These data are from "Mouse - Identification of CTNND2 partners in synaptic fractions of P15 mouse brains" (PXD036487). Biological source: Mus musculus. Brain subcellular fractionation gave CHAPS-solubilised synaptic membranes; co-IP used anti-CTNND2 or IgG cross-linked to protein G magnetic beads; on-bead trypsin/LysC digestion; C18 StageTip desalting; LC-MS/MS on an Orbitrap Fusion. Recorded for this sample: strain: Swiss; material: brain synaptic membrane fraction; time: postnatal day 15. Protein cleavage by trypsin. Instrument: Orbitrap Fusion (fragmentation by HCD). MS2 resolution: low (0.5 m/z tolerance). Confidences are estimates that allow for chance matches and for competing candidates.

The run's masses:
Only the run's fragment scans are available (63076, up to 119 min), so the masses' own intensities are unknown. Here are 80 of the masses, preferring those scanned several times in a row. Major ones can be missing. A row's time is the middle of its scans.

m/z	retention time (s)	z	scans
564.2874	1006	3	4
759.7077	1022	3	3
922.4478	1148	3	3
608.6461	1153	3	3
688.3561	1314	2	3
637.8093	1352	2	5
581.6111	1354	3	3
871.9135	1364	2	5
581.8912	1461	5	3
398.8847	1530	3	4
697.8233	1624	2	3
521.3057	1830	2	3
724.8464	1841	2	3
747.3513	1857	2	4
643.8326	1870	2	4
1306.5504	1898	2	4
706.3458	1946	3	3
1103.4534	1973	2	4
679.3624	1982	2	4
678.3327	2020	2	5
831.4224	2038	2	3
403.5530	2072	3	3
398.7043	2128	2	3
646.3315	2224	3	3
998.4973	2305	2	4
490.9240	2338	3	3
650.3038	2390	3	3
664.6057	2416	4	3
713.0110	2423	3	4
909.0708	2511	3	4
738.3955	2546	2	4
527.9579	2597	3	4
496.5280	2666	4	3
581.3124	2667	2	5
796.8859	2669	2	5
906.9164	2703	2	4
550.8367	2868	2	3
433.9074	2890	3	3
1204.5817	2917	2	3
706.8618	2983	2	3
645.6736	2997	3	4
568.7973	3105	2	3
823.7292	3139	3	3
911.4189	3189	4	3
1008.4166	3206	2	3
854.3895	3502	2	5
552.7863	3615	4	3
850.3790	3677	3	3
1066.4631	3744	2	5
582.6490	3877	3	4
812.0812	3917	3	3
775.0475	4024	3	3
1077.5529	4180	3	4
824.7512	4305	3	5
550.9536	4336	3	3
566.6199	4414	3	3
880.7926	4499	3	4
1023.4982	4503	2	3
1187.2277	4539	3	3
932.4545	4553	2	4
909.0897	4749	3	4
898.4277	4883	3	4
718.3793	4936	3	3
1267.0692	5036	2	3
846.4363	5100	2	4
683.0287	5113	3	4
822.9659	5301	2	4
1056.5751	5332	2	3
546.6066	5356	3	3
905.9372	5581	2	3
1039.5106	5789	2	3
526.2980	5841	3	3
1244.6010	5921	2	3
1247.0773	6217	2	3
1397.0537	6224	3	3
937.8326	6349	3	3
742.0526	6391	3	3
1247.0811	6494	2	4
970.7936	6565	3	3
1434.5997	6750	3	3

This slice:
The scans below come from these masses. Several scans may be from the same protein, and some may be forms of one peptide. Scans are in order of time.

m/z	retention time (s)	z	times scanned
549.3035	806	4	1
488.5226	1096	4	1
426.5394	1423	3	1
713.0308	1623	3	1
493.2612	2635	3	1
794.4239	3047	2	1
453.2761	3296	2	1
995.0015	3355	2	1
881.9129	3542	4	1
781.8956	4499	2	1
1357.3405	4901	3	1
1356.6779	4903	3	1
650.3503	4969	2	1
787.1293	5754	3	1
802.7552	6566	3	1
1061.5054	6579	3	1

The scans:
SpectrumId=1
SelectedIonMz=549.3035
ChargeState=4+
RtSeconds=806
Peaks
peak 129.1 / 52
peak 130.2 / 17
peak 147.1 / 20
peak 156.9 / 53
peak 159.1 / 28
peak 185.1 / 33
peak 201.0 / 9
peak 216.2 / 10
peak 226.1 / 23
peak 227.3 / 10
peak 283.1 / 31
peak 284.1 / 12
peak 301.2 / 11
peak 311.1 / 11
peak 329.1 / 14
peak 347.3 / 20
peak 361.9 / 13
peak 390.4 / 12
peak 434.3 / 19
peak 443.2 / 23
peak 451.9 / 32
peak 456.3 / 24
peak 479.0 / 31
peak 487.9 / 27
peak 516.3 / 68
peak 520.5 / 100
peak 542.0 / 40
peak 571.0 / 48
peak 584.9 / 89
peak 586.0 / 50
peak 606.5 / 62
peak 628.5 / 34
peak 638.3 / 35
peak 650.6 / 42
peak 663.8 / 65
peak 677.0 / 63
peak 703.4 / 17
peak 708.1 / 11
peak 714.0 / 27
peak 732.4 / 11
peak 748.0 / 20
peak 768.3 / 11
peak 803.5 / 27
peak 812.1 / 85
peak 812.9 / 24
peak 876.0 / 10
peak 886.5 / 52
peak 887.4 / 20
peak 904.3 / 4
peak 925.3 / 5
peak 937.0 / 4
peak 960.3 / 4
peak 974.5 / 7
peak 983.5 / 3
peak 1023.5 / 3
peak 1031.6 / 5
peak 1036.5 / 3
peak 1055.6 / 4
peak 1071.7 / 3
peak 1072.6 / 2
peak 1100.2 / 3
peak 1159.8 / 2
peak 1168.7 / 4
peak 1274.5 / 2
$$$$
Plausible peptides:
1) SGTTPKPVTNATPGRTPLRDK	confident, 99%
Source protein: Cell division cycle 5-like protein (Cdc5l, Q6A068)
Annotated peaks: {"y1": 147.1, "y5": 628.5, "y7++": 443.2, "y9++": 520.5, "y10++": 571.0, "y11++": 606.5, "y12++": 663.8, "y13++": 714.0, "y15++": 812.1, "y15+++": 542.0, "y16++": 876.0, "y18+++": 650.6, "y20+++": 703.4, "b4": 347.3, "b8": 768.3, "b10": 983.5, "y1-H2O": 129.1, "b4-H2O": 329.1, "b11-H2O": 1036.5}

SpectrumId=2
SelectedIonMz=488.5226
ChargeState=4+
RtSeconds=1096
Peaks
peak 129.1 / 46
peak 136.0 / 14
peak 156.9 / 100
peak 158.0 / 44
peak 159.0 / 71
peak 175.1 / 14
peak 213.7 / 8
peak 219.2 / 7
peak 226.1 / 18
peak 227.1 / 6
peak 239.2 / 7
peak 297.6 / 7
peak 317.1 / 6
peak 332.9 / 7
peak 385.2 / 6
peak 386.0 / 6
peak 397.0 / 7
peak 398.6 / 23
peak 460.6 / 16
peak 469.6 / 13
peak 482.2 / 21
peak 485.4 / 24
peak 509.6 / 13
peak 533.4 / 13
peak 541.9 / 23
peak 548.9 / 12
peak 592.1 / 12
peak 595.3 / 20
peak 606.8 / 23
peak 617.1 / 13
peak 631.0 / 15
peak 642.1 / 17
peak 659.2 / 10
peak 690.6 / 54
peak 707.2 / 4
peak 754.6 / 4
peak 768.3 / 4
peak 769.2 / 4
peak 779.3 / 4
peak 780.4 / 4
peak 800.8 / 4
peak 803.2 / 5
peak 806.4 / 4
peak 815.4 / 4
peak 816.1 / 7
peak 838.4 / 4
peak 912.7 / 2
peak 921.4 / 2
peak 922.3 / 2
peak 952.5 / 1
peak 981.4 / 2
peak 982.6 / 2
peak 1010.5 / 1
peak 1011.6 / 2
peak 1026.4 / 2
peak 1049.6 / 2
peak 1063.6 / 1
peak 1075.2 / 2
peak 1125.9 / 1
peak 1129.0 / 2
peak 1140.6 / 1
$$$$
Relative to scan 1, this peptide measures about 243.12 Da lighter. The peaks in common include scan 1's b8. Moved by the same mass, divided by the ion's charge: that scan's y5 to 385.2 (y3 here), y9++ to 398.6 (y7++ here), y12++ to 541.9 (y10++ here), y13++ to 592.1 (y11++ here), y15++ to 690.6 (y13++ here).
Plausible peptides:
1) SGTTPKPVTNATPGRTPLR	confident, 99%
Source protein: Cell division cycle 5-like protein (Cdc5l, Q6A068)
Annotated peaks: {"y1": 175.1, "y3": 385.2, "y7++": 398.6, "y10++": 541.9, "y11++": 592.1, "y12++": 642.1, "y13++": 690.6, "y13+++": 460.6, "y14++": 754.6, "y15++": 803.2, "b8": 768.3}

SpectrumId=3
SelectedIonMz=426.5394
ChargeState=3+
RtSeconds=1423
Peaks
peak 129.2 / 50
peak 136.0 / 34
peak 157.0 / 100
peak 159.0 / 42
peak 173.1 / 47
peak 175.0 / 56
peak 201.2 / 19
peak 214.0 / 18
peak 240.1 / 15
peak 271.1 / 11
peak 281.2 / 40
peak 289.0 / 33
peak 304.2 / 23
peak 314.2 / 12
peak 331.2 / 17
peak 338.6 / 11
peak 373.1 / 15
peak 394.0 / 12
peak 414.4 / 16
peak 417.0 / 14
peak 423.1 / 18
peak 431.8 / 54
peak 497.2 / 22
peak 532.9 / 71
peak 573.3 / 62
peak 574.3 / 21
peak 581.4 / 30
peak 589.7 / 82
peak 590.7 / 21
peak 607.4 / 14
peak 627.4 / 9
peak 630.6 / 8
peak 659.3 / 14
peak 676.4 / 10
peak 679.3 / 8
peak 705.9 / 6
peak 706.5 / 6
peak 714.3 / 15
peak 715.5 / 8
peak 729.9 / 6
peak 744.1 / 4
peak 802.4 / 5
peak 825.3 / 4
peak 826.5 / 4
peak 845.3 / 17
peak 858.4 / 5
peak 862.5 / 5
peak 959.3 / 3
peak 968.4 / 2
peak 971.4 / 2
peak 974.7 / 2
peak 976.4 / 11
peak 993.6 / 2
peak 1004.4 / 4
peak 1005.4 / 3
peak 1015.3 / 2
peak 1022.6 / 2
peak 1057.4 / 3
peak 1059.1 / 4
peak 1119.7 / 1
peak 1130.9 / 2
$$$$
Plausible peptides:
1) VNAMWDTERR	confident, 99%
Source protein: Ubiquitin carboxyl-terminal hydrolase 29 (Usp29, Q9ES63)
Annotated peaks: {"y1": 175.0, "y2": 331.2, "y4++": 281.2, "y5": 676.4, "y5++": 338.6, "y6": 862.5, "y6++": 431.8, "y7": 993.6, "y7++": 497.2, "y8++": 532.9, "y9++": 589.7, "b2": 214.0, "y1-H2O": 157.0, "y2-NH3": 314.2, "y5-NH3": 659.3, "y6-NH3": 845.3, "y7-NH3": 976.4, "imm W": 159.0}

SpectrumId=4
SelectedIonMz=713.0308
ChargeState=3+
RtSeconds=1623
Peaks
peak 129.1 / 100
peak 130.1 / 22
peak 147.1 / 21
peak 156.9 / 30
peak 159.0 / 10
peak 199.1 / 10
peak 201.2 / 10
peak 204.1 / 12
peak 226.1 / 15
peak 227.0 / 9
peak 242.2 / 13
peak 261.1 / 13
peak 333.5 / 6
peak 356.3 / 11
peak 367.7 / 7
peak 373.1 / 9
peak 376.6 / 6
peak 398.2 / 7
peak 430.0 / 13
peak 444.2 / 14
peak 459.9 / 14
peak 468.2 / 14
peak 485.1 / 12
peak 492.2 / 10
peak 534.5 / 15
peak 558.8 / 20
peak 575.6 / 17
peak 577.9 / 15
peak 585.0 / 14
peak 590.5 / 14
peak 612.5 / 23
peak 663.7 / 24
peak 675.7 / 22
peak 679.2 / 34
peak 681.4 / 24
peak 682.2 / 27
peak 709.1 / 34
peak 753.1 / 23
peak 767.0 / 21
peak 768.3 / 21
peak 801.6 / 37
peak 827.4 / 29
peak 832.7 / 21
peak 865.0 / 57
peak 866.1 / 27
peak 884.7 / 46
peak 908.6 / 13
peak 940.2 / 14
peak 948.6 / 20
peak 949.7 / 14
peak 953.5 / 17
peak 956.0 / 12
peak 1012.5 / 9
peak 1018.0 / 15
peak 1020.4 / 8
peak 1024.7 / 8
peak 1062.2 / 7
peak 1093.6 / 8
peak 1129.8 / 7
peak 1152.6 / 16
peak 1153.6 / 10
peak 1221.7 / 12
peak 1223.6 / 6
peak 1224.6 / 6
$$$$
Plausible peptides:
1) LKNEGENEASLAQYKESVK	confident, 99%
Source protein: Small ribosomal subunit protein mS35 (Mrps35, Q8BJZ4)
Annotated peaks: {"y1": 147.1, "y5": 590.5, "y6": 753.1, "y10": 1152.6, "y11": 1223.6, "y11++": 612.5, "y17++": 948.6, "y18++": 1012.5, "y18+++": 675.7, "b2": 242.2, "b3": 356.3, "b4": 485.1, "y1-H2O": 129.1, "y4-H2O": 444.2, "b4-NH3": 468.2, "b7-NH3": 768.3, "y10 isotope": 1153.6, "y11 isotope": 1224.6}

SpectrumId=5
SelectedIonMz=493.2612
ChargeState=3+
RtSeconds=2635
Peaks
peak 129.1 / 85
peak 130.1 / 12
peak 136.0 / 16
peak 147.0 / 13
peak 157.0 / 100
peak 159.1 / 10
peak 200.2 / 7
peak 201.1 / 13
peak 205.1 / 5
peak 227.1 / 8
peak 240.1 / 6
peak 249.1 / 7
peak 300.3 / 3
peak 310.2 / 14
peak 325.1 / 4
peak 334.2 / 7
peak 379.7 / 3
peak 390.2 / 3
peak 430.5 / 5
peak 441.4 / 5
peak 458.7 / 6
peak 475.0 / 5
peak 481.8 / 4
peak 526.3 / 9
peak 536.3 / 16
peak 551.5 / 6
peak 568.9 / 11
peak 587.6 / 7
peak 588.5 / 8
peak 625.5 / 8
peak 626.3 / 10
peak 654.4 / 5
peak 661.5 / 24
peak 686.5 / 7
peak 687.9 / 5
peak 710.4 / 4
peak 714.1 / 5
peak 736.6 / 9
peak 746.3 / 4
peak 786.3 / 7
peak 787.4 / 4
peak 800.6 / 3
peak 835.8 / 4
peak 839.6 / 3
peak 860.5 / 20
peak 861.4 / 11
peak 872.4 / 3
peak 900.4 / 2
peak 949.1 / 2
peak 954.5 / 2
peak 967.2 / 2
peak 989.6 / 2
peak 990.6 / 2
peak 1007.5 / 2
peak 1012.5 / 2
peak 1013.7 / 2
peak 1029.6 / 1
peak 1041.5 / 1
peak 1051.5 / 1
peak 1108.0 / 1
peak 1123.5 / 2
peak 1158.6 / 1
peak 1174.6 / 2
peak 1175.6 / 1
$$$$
Plausible peptides:
1) GVFGEKPNLPEYK	confident, 99%
Source protein: Voltage-gated inwardly rectifying potassium channel KCNH3 (Kcnh3, Q9WVJ0)
Annotated peaks: {"y1": 147.0, "y2": 310.2, "y4": 536.3, "y7": 860.5, "y10": 1174.6, "y11++": 661.5, "b2": 157.0, "a2 or y1-H2O": 129.1, "imm Y": 136.0, "y7 isotope": 861.4, "y10 isotope": 1175.6}

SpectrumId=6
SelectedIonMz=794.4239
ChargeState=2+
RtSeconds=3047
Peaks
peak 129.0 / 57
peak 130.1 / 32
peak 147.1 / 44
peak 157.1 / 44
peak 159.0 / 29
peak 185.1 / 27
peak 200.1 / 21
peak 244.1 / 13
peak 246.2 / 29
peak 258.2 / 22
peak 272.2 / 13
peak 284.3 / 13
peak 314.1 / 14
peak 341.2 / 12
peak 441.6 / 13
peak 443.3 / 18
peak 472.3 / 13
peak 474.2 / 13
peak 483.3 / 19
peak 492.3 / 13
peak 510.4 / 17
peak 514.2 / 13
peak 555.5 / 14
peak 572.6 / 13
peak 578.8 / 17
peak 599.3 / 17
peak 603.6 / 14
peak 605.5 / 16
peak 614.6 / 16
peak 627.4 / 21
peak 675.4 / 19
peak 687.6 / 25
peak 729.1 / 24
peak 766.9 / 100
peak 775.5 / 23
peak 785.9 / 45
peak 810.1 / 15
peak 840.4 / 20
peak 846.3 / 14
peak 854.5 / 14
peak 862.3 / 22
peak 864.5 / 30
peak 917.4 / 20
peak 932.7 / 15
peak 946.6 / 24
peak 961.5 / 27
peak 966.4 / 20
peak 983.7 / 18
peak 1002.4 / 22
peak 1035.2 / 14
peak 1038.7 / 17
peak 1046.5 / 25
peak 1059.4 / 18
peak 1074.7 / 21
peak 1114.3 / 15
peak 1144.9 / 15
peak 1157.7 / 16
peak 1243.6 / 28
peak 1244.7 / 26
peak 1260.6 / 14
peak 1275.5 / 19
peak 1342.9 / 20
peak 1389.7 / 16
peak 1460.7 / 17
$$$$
Plausible peptides:
1) KAQDALVQEMEVVK	confident, 99%
Source protein: Cell division cycle 5-like protein (Cdc5l, Q6A068)
Annotated peaks: {"y1": 147.1, "y2": 246.2, "y4": 474.2, "y5": 605.5, "y8": 961.5, "y9": 1074.7, "y11": 1260.6, "b2": 200.1, "b4": 443.3, "b5": 514.2, "b6": 627.4, "b8": 854.5, "b9++": 492.3, "b11": 1243.6, "y1-H2O": 129.0, "b9-NH3": 966.4, "a6": 599.3, "b11 isotope": 1244.7}

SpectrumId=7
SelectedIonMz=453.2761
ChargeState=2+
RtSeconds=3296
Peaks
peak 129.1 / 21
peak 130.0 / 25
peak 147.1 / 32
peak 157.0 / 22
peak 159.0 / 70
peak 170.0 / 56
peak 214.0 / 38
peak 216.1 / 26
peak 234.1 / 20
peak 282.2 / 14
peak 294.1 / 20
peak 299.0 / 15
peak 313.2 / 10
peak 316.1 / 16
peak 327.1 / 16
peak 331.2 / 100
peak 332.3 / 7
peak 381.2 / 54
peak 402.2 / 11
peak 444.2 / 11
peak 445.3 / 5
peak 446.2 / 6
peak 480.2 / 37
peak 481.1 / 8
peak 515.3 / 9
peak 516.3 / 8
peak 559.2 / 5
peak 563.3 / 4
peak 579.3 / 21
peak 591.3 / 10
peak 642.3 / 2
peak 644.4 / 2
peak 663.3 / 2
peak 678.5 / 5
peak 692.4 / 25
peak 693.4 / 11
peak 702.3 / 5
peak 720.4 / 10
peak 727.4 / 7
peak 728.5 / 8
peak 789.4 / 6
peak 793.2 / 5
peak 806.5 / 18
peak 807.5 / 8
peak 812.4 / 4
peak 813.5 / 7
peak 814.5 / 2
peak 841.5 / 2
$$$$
Plausible peptides:
1) VNLVVSFK	confident, 99%
Source protein: Ubiquitin carboxyl-terminal hydrolase 29 (Usp29, Q9ES63)
Annotated peaks: {"y1": 147.1, "y2": 294.1, "y3": 381.2, "y4": 480.2, "y5": 579.3, "y6": 692.4, "y7": 806.5, "b2": 214.0, "b3": 327.1, "y1-H2O": 129.1, "y1-NH3": 130.0, "y7-NH3": 789.4, "a3": 299.0, "parent-H2O++": 444.2, "y4 isotope": 481.1, "y6 isotope": 693.4, "y7 isotope": 807.5}

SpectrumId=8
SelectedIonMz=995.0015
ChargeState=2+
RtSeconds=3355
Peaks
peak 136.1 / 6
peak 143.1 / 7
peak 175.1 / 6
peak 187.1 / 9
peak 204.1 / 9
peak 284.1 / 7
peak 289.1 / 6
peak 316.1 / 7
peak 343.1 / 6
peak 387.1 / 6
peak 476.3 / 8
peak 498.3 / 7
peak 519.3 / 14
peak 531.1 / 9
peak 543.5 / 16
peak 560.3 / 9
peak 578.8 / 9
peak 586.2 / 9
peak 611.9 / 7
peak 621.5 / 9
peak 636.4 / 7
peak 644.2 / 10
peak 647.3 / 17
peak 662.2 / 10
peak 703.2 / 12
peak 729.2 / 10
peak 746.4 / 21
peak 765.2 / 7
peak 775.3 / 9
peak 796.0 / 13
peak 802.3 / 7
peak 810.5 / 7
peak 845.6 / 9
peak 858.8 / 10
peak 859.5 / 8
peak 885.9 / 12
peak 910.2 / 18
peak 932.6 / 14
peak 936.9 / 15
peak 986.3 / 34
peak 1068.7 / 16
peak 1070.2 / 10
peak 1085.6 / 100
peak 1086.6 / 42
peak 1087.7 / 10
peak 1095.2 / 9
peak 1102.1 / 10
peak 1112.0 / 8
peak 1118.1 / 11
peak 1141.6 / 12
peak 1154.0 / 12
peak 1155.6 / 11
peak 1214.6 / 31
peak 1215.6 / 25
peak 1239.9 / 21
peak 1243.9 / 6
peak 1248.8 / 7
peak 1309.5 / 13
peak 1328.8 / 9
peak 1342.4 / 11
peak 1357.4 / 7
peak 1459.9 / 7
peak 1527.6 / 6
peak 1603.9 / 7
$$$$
Plausible peptides:
1) GLESGSMLEPELVKTENR	confident, 99%
Source protein: Ubiquitin carboxyl-terminal hydrolase 29 (Usp29, Q9ES63)
Annotated peaks: {"y1": 175.1, "y2": 289.1, "y4": 519.3, "y5": 647.3, "y6": 746.4, "y9": 1085.6, "y9++": 543.5, "y10": 1214.6, "y15++": 845.6, "y16++": 910.2, "b4": 387.1, "b6": 531.1, "b7": 662.2, "b8": 775.3, "b7-H2O": 644.2, "a2": 143.1, "parent-H2O++": 986.3, "y9 isotope": 1086.6, "y10 isotope": 1215.6}

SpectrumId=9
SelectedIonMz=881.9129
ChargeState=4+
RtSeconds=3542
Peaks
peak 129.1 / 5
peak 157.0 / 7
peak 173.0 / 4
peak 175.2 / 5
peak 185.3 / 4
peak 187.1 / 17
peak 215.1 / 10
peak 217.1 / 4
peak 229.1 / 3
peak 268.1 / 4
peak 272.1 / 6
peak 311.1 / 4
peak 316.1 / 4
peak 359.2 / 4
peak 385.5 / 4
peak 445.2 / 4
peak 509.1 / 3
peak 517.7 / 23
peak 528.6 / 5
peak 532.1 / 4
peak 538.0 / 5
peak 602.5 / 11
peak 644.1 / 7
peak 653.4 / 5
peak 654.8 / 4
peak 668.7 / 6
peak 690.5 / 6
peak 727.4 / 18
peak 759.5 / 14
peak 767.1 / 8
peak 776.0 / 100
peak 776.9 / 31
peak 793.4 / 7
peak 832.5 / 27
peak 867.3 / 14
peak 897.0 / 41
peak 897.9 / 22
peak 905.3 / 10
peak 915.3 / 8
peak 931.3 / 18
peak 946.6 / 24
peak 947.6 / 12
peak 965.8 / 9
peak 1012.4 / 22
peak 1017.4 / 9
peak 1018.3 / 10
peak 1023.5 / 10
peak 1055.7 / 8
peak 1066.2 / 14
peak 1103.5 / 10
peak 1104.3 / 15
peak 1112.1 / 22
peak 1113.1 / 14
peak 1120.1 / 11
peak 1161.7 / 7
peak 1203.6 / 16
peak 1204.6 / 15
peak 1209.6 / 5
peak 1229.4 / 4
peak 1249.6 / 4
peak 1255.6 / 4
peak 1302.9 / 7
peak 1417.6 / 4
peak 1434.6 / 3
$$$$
Plausible peptides:
1) RGISSEEEEGEVDSEVELPPSQRWPQGPNMR	confident, 99%
Source protein: Mitogen-activated protein kinase kinase kinase 12 (Map3k12, Q60700)
Annotated peaks: {"y1": 175.2, "y12++": 727.4, "y13++": 776.0, "y14++": 832.5, "y15++": 897.0, "y16++": 946.6, "y19++": 1112.1, "y20++": 1161.7, "b6++": 316.1, "b7": 759.5, "b9": 1017.4, "b10++": 538.0, "b11": 1203.6, "b12": 1302.9, "b13": 1417.6, "b16++": 867.3, "b17++": 931.3, "a1": 129.1, "b11++ or a6": 602.5, "b11 isotope": 1204.6}

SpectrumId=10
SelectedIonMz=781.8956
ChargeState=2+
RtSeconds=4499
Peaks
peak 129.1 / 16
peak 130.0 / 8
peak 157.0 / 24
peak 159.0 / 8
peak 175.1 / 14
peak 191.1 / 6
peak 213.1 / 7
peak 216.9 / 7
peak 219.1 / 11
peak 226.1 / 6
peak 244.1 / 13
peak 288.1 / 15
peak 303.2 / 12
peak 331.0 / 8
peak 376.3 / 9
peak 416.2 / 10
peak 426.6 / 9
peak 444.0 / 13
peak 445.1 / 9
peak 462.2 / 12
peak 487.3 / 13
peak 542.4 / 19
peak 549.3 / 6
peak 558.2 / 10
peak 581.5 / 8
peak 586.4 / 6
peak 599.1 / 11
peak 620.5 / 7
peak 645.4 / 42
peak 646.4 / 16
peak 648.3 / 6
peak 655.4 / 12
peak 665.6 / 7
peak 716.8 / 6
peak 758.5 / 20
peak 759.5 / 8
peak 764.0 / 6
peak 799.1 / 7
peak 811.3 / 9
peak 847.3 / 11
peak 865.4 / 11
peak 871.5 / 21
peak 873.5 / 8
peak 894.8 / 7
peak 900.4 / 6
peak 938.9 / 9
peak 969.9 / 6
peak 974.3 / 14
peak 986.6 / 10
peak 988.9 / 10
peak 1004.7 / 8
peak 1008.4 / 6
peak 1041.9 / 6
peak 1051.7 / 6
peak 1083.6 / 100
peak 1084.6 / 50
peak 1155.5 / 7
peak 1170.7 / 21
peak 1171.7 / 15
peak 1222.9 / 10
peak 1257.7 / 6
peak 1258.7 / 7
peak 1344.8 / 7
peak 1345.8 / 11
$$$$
Plausible peptides:
1) MSSSSPDLLSAALGAR	confident, 99%
Source protein: Mitogen-activated protein kinase kinase kinase 12 (Map3k12, Q60700)
Annotated peaks: {"y1": 175.1, "y3": 303.2, "y4": 416.2, "y5": 487.3, "y7": 645.4, "y8": 758.5, "y9": 871.5, "y10": 986.6, "y11": 1083.6, "y11++": 542.4, "y12": 1170.7, "y13": 1257.7, "y14": 1344.8, "b2": 219.1, "y13-H2O++": 620.5, "b3-H2O": 288.1, "b5-H2O": 462.2, "b9-H2O": 900.4, "a2": 191.1, "a6": 549.3, "y7 isotope": 646.4, "y8 isotope": 759.5, "y11 isotope": 1084.6, "y12 isotope": 1171.7}

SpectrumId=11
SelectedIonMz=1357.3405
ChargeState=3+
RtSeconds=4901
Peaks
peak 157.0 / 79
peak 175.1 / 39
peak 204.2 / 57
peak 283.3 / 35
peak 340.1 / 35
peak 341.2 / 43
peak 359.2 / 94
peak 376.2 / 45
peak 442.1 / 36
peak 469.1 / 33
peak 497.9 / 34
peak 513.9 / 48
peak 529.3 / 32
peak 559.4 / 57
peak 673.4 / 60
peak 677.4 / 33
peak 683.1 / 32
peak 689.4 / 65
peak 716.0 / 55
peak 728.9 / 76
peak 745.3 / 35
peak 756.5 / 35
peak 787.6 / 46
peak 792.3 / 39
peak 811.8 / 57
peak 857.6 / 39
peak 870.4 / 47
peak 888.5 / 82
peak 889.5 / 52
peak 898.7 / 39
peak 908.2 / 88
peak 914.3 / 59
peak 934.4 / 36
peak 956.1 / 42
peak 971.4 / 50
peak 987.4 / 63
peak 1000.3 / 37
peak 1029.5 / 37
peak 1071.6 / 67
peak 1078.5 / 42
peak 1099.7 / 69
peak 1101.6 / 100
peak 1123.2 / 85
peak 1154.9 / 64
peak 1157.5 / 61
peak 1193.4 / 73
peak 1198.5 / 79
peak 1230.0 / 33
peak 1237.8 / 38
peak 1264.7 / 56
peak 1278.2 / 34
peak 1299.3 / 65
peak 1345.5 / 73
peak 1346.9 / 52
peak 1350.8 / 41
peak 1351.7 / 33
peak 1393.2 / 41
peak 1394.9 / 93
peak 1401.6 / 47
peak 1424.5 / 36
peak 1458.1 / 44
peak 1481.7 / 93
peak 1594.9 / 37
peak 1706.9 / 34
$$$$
Plausible peptides:
1) VGQASEVARQTAEESGITNSASSTLLSEYNVTNNSIALR selected as M+2	tentative, 60%
2) VGQASEVARQTAEESGITN[Deamidated]SASSTLLSEYNVTNNSIALR selected as M+1	doubtful, 15%
3) VGQASEVARQTAEESGITNSASSTLLSEYN[Deamidated]VTNNSIALR selected as M+1	doubtful, 5%
Deamidation and a 13C precursor both add about 1 Da.
Source protein: Cell division cycle 5-like protein (Cdc5l, Q6A068)
Annotated peaks, assuming the first: {"y1": 175.1, "y3": 359.2, "y5": 559.4, "y6": 673.4, "y7": 787.6, "y8": 888.5, "y9": 987.4, "y10": 1101.6, "y11": 1264.7, "y15": 1706.9, "b10++": 513.9, "b12": 1198.5, "b14++": 728.9, "b17++": 857.6, "b18++": 908.2, "y3-H2O": 341.2, "b2 or y1-H2O": 157.0, "parent-H2O+++": 1350.8, "y8 isotope": 889.5}

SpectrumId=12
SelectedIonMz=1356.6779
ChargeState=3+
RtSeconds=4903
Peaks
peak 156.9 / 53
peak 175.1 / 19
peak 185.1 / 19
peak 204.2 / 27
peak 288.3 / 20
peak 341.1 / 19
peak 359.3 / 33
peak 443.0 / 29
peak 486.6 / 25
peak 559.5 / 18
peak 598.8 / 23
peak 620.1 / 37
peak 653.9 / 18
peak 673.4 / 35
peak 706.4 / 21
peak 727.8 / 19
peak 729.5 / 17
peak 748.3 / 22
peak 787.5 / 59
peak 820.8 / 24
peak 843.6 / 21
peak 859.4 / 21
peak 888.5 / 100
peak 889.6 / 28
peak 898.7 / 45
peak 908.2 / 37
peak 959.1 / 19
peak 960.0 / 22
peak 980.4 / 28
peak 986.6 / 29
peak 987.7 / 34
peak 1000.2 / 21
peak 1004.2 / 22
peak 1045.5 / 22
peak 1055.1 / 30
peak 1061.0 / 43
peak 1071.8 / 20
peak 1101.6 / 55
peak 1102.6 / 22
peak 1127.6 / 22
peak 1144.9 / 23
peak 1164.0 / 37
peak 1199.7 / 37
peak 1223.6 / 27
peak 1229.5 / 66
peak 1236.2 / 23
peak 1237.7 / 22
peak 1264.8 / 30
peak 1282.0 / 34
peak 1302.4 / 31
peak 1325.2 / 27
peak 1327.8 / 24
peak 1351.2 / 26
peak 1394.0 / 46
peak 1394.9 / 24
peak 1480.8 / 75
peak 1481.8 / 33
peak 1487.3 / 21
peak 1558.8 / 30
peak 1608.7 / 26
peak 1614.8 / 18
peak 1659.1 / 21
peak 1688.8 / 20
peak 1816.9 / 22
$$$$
Plausible peptides:
1) VGQASEVARQTAEESGITNSASSTLLSEYNVTNNSIALR	confident, 99%
Source protein: Cell division cycle 5-like protein (Cdc5l, Q6A068)
Annotated peaks: {"y1": 175.1, "y2": 288.3, "y3": 359.3, "y5": 559.5, "y6": 673.4, "y7": 787.5, "y8": 888.5, "y9": 987.7, "y10": 1101.6, "y11": 1264.8, "y13": 1480.8, "b9": 898.7, "b13": 1327.8, "b18++": 908.2, "b11 or y21++": 1127.6, "y12 or b28-H2O++": 1394.0, "y8 isotope": 889.6, "y10 isotope": 1102.6, "y13 isotope": 1481.8}

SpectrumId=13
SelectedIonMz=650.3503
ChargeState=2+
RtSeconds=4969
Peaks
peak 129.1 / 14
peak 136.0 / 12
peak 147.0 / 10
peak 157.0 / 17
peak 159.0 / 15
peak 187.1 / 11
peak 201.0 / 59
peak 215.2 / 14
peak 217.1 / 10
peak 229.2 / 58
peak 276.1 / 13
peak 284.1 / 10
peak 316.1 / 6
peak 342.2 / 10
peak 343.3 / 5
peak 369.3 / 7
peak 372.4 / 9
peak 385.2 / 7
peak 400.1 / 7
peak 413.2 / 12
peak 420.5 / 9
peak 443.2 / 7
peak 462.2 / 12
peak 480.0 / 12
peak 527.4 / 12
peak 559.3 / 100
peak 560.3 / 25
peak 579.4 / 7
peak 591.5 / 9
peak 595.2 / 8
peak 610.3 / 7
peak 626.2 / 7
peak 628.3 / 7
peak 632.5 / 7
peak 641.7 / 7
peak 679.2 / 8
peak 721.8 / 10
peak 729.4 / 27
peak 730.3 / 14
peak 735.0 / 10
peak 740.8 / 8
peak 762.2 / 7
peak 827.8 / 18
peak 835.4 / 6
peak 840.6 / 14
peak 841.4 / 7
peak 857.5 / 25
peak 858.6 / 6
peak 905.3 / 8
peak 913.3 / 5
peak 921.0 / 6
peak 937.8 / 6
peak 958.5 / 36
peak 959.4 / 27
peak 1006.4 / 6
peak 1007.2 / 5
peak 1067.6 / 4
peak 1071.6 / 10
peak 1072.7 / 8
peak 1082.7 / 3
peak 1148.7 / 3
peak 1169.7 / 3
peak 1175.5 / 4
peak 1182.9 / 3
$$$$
Plausible peptides:
1) DLLTQGIPWEK	confident, 99%
Source protein: Ubiquitin carboxyl-terminal hydrolase 29 (Usp29, Q9ES63)
Annotated peaks: {"y1": 147.0, "y2": 276.1, "y3": 462.2, "y4": 559.3, "y6": 729.4, "y7": 857.5, "y8": 958.5, "y8++": 480.0, "y9": 1071.6, "b2": 229.2, "b3": 342.2, "b4": 443.2, "b6": 628.3, "y1-H2O": 129.1, "y9-H2O++": 527.4, "b6-H2O": 610.3, "a2": 201.0, "imm W": 159.0, "y4 isotope": 560.3, "y6 isotope": 730.3, "y7 isotope": 858.6, "y8 isotope": 959.4, "y9 isotope": 1072.7}

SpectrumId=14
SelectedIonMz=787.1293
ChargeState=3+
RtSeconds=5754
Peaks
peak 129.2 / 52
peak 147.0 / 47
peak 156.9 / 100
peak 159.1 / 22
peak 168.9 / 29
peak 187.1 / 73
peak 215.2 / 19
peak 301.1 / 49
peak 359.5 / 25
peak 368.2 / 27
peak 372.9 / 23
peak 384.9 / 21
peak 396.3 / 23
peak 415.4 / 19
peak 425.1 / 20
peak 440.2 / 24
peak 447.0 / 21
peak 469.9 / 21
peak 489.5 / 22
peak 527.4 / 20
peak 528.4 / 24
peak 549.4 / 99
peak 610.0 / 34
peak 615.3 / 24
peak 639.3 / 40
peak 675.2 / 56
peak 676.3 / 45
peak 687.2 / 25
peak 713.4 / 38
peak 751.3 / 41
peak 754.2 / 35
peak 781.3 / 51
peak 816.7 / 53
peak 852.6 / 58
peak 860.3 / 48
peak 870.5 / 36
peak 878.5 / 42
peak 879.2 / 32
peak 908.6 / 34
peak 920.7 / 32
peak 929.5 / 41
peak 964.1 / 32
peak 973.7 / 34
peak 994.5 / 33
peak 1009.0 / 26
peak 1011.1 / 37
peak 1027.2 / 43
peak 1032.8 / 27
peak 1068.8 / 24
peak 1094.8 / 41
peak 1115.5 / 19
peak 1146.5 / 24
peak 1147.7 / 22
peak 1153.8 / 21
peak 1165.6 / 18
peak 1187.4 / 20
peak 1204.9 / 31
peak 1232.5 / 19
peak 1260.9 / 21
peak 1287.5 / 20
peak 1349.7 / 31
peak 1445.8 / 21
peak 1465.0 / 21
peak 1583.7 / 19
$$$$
Plausible peptides:
1) EGNLELLKIPNFLHLTPVAIK	confident, 99%
Source protein: Small ribosomal subunit protein mS35 (Mrps35, Q8BJZ4)
Annotated peaks: {"y1": 147.0, "y5": 527.4, "y8": 878.5, "y12": 1349.7, "y12++": 675.2, "y15++": 852.6, "y17++": 973.7, "y18+++": 687.2, "y20++": 1115.5, "b2": 187.1, "b3": 301.1, "y1-H2O": 129.2, "y13-NH3": 1445.8, "b4-H2O": 396.3, "b6-NH3": 639.3, "a2": 159.1, "y8++ or b8-H2O++": 440.2, "parent-H2O+++": 781.3}

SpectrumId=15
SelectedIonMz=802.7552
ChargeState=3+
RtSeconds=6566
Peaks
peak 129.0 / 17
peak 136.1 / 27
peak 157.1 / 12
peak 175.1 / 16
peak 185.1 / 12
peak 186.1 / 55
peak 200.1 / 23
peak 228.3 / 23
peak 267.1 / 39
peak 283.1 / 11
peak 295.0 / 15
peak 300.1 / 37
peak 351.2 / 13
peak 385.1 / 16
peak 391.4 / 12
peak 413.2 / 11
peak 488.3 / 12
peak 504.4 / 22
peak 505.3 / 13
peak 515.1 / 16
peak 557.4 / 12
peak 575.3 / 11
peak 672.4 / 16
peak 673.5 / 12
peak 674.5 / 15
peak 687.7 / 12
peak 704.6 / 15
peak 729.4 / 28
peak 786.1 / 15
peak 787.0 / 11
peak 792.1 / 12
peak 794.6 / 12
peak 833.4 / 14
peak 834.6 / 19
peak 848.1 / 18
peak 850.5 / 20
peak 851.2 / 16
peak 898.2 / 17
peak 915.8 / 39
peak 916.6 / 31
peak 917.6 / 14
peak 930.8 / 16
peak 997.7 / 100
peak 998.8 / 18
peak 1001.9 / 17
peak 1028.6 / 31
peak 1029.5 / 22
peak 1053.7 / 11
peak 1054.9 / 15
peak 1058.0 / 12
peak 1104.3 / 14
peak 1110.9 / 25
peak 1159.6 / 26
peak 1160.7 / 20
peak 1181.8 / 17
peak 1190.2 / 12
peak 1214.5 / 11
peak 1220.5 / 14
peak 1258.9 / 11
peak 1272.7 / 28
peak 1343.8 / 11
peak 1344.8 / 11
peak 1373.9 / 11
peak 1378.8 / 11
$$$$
Plausible peptides:
1) ANNLYMELNALMLQLELKER	confident, 99%
Source protein: Mitogen-activated protein kinase kinase kinase 12 (Map3k12, Q60700)
Annotated peaks: {"y1": 175.1, "y5": 674.5, "y8": 1028.6, "y9": 1159.6, "y10": 1272.7, "y11": 1343.8, "y11++": 672.4, "y12++": 729.4, "y13++": 786.1, "y14++": 850.5, "y16++": 997.7, "b2": 186.1, "b3": 300.1, "b4": 413.2, "b12": 1378.8, "y1-H2O": 157.1, "b3-NH3": 283.1, "y15++ or y7": 915.8, "imm Y": 136.1, "y8 isotope": 1029.5, "y9 isotope": 1160.7, "y11 isotope": 1344.8}

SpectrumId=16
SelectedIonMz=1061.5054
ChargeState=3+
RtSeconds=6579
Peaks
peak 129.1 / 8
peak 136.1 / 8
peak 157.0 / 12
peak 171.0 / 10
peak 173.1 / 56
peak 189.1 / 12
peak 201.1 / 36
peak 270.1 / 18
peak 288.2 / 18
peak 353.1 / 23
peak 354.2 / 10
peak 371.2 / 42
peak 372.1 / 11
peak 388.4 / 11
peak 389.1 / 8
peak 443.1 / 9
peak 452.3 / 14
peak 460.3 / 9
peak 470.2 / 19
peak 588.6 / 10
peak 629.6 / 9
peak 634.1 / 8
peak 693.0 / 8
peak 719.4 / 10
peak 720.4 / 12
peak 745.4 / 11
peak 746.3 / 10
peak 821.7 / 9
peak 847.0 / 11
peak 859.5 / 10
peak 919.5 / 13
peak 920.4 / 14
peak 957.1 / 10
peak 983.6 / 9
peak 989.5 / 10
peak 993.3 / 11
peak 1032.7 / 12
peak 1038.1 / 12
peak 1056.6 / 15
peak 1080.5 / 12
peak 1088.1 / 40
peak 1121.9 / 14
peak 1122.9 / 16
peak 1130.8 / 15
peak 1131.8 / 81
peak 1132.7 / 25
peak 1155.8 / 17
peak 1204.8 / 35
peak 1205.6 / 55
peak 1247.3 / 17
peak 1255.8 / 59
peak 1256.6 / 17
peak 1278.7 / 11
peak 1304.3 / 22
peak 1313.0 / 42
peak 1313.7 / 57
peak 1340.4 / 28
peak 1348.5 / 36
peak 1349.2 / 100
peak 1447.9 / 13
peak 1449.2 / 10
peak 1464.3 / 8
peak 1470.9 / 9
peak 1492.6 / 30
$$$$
Plausible peptides:
1) SISTVADTFSGNEQNDAHEFLSLCLDQLK	fairly confident, 90%
Source protein: Ubiquitin carboxyl-terminal hydrolase 29 (Usp29, Q9ES63)
Annotated peaks: {"y3": 388.4, "y6": 719.4, "y8": 919.5, "y9": 1032.7, "y20++": 1130.8, "y21++": 1204.8, "y23++": 1313.0, "y24++": 1348.5, "b2": 201.1, "b3": 288.2, "y1-H2O": 129.1, "b3-H2O": 270.1, "b5-H2O": 470.2, "a2": 173.1, "b4-H2O or y3-NH3": 371.2, "y8++ or a5": 460.3}

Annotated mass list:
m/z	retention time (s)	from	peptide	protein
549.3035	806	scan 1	SGTTPKPVTNATPGRTPLRDK	Cdc5l
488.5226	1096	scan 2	SGTTPKPVTNATPGRTPLR	Cdc5l
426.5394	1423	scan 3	VNAMWDTERR	Usp29
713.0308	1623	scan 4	LKNEGENEASLAQYKESVK	Mrps35
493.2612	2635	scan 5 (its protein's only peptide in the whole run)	GVFGEKPNLPEYK	Kcnh3 (rests on one peptide)
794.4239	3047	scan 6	KAQDALVQEMEVVK	Cdc5l
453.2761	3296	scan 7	VNLVVSFK	Usp29
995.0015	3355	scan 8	GLESGSMLEPELVKTENR	Usp29
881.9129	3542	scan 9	RGISSEEEEGEVDSEVELPPSQRWPQGPNMR	Map3k12
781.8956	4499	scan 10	MSSSSPDLLSAALGAR	Map3k12
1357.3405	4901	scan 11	VGQASEVARQTAEESGITNSASSTLLSEYNVTNNSIALR selected as M+2 (uncertain)	Cdc5l
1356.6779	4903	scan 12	VGQASEVARQTAEESGITNSASSTLLSEYNVTNNSIALR	Cdc5l
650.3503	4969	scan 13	DLLTQGIPWEK	Usp29
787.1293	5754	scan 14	EGNLELLKIPNFLHLTPVAIK	Mrps35
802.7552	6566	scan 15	ANNLYMELNALMLQLELKER	Map3k12
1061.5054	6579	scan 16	SISTVADTFSGNEQNDAHEFLSLCLDQLK	Usp29

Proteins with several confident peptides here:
- Scans 1, 2, 6, 11 and 12: 4 peptides of Cell division cycle 5-like protein (Cdc5l, Q6A068). These scans cover residues 313-351, 427-447 and 631-644 of its 802 residues.
- Scans 3, 7, 8, 13 and 16: 5 peptides of Ubiquitin carboxyl-terminal hydrolase 29 (Usp29, Q9ES63). These scans cover residues 40-47, 316-326, 361-389, 395-404 and 612-629 of its 869 residues.
- Scans 4 and 14: 2 peptides of Small ribosomal subunit protein mS35 (Mrps35, Q8BJZ4). These scans cover residues 97-117 and 296-314 of its 320 residues.
- Scans 9, 10 and 15: 3 peptides of Mitogen-activated protein kinase kinase kinase 12 (Map3k12, Q60700). These scans cover residues 469-488, 639-654 and 748-778 of its 888 residues.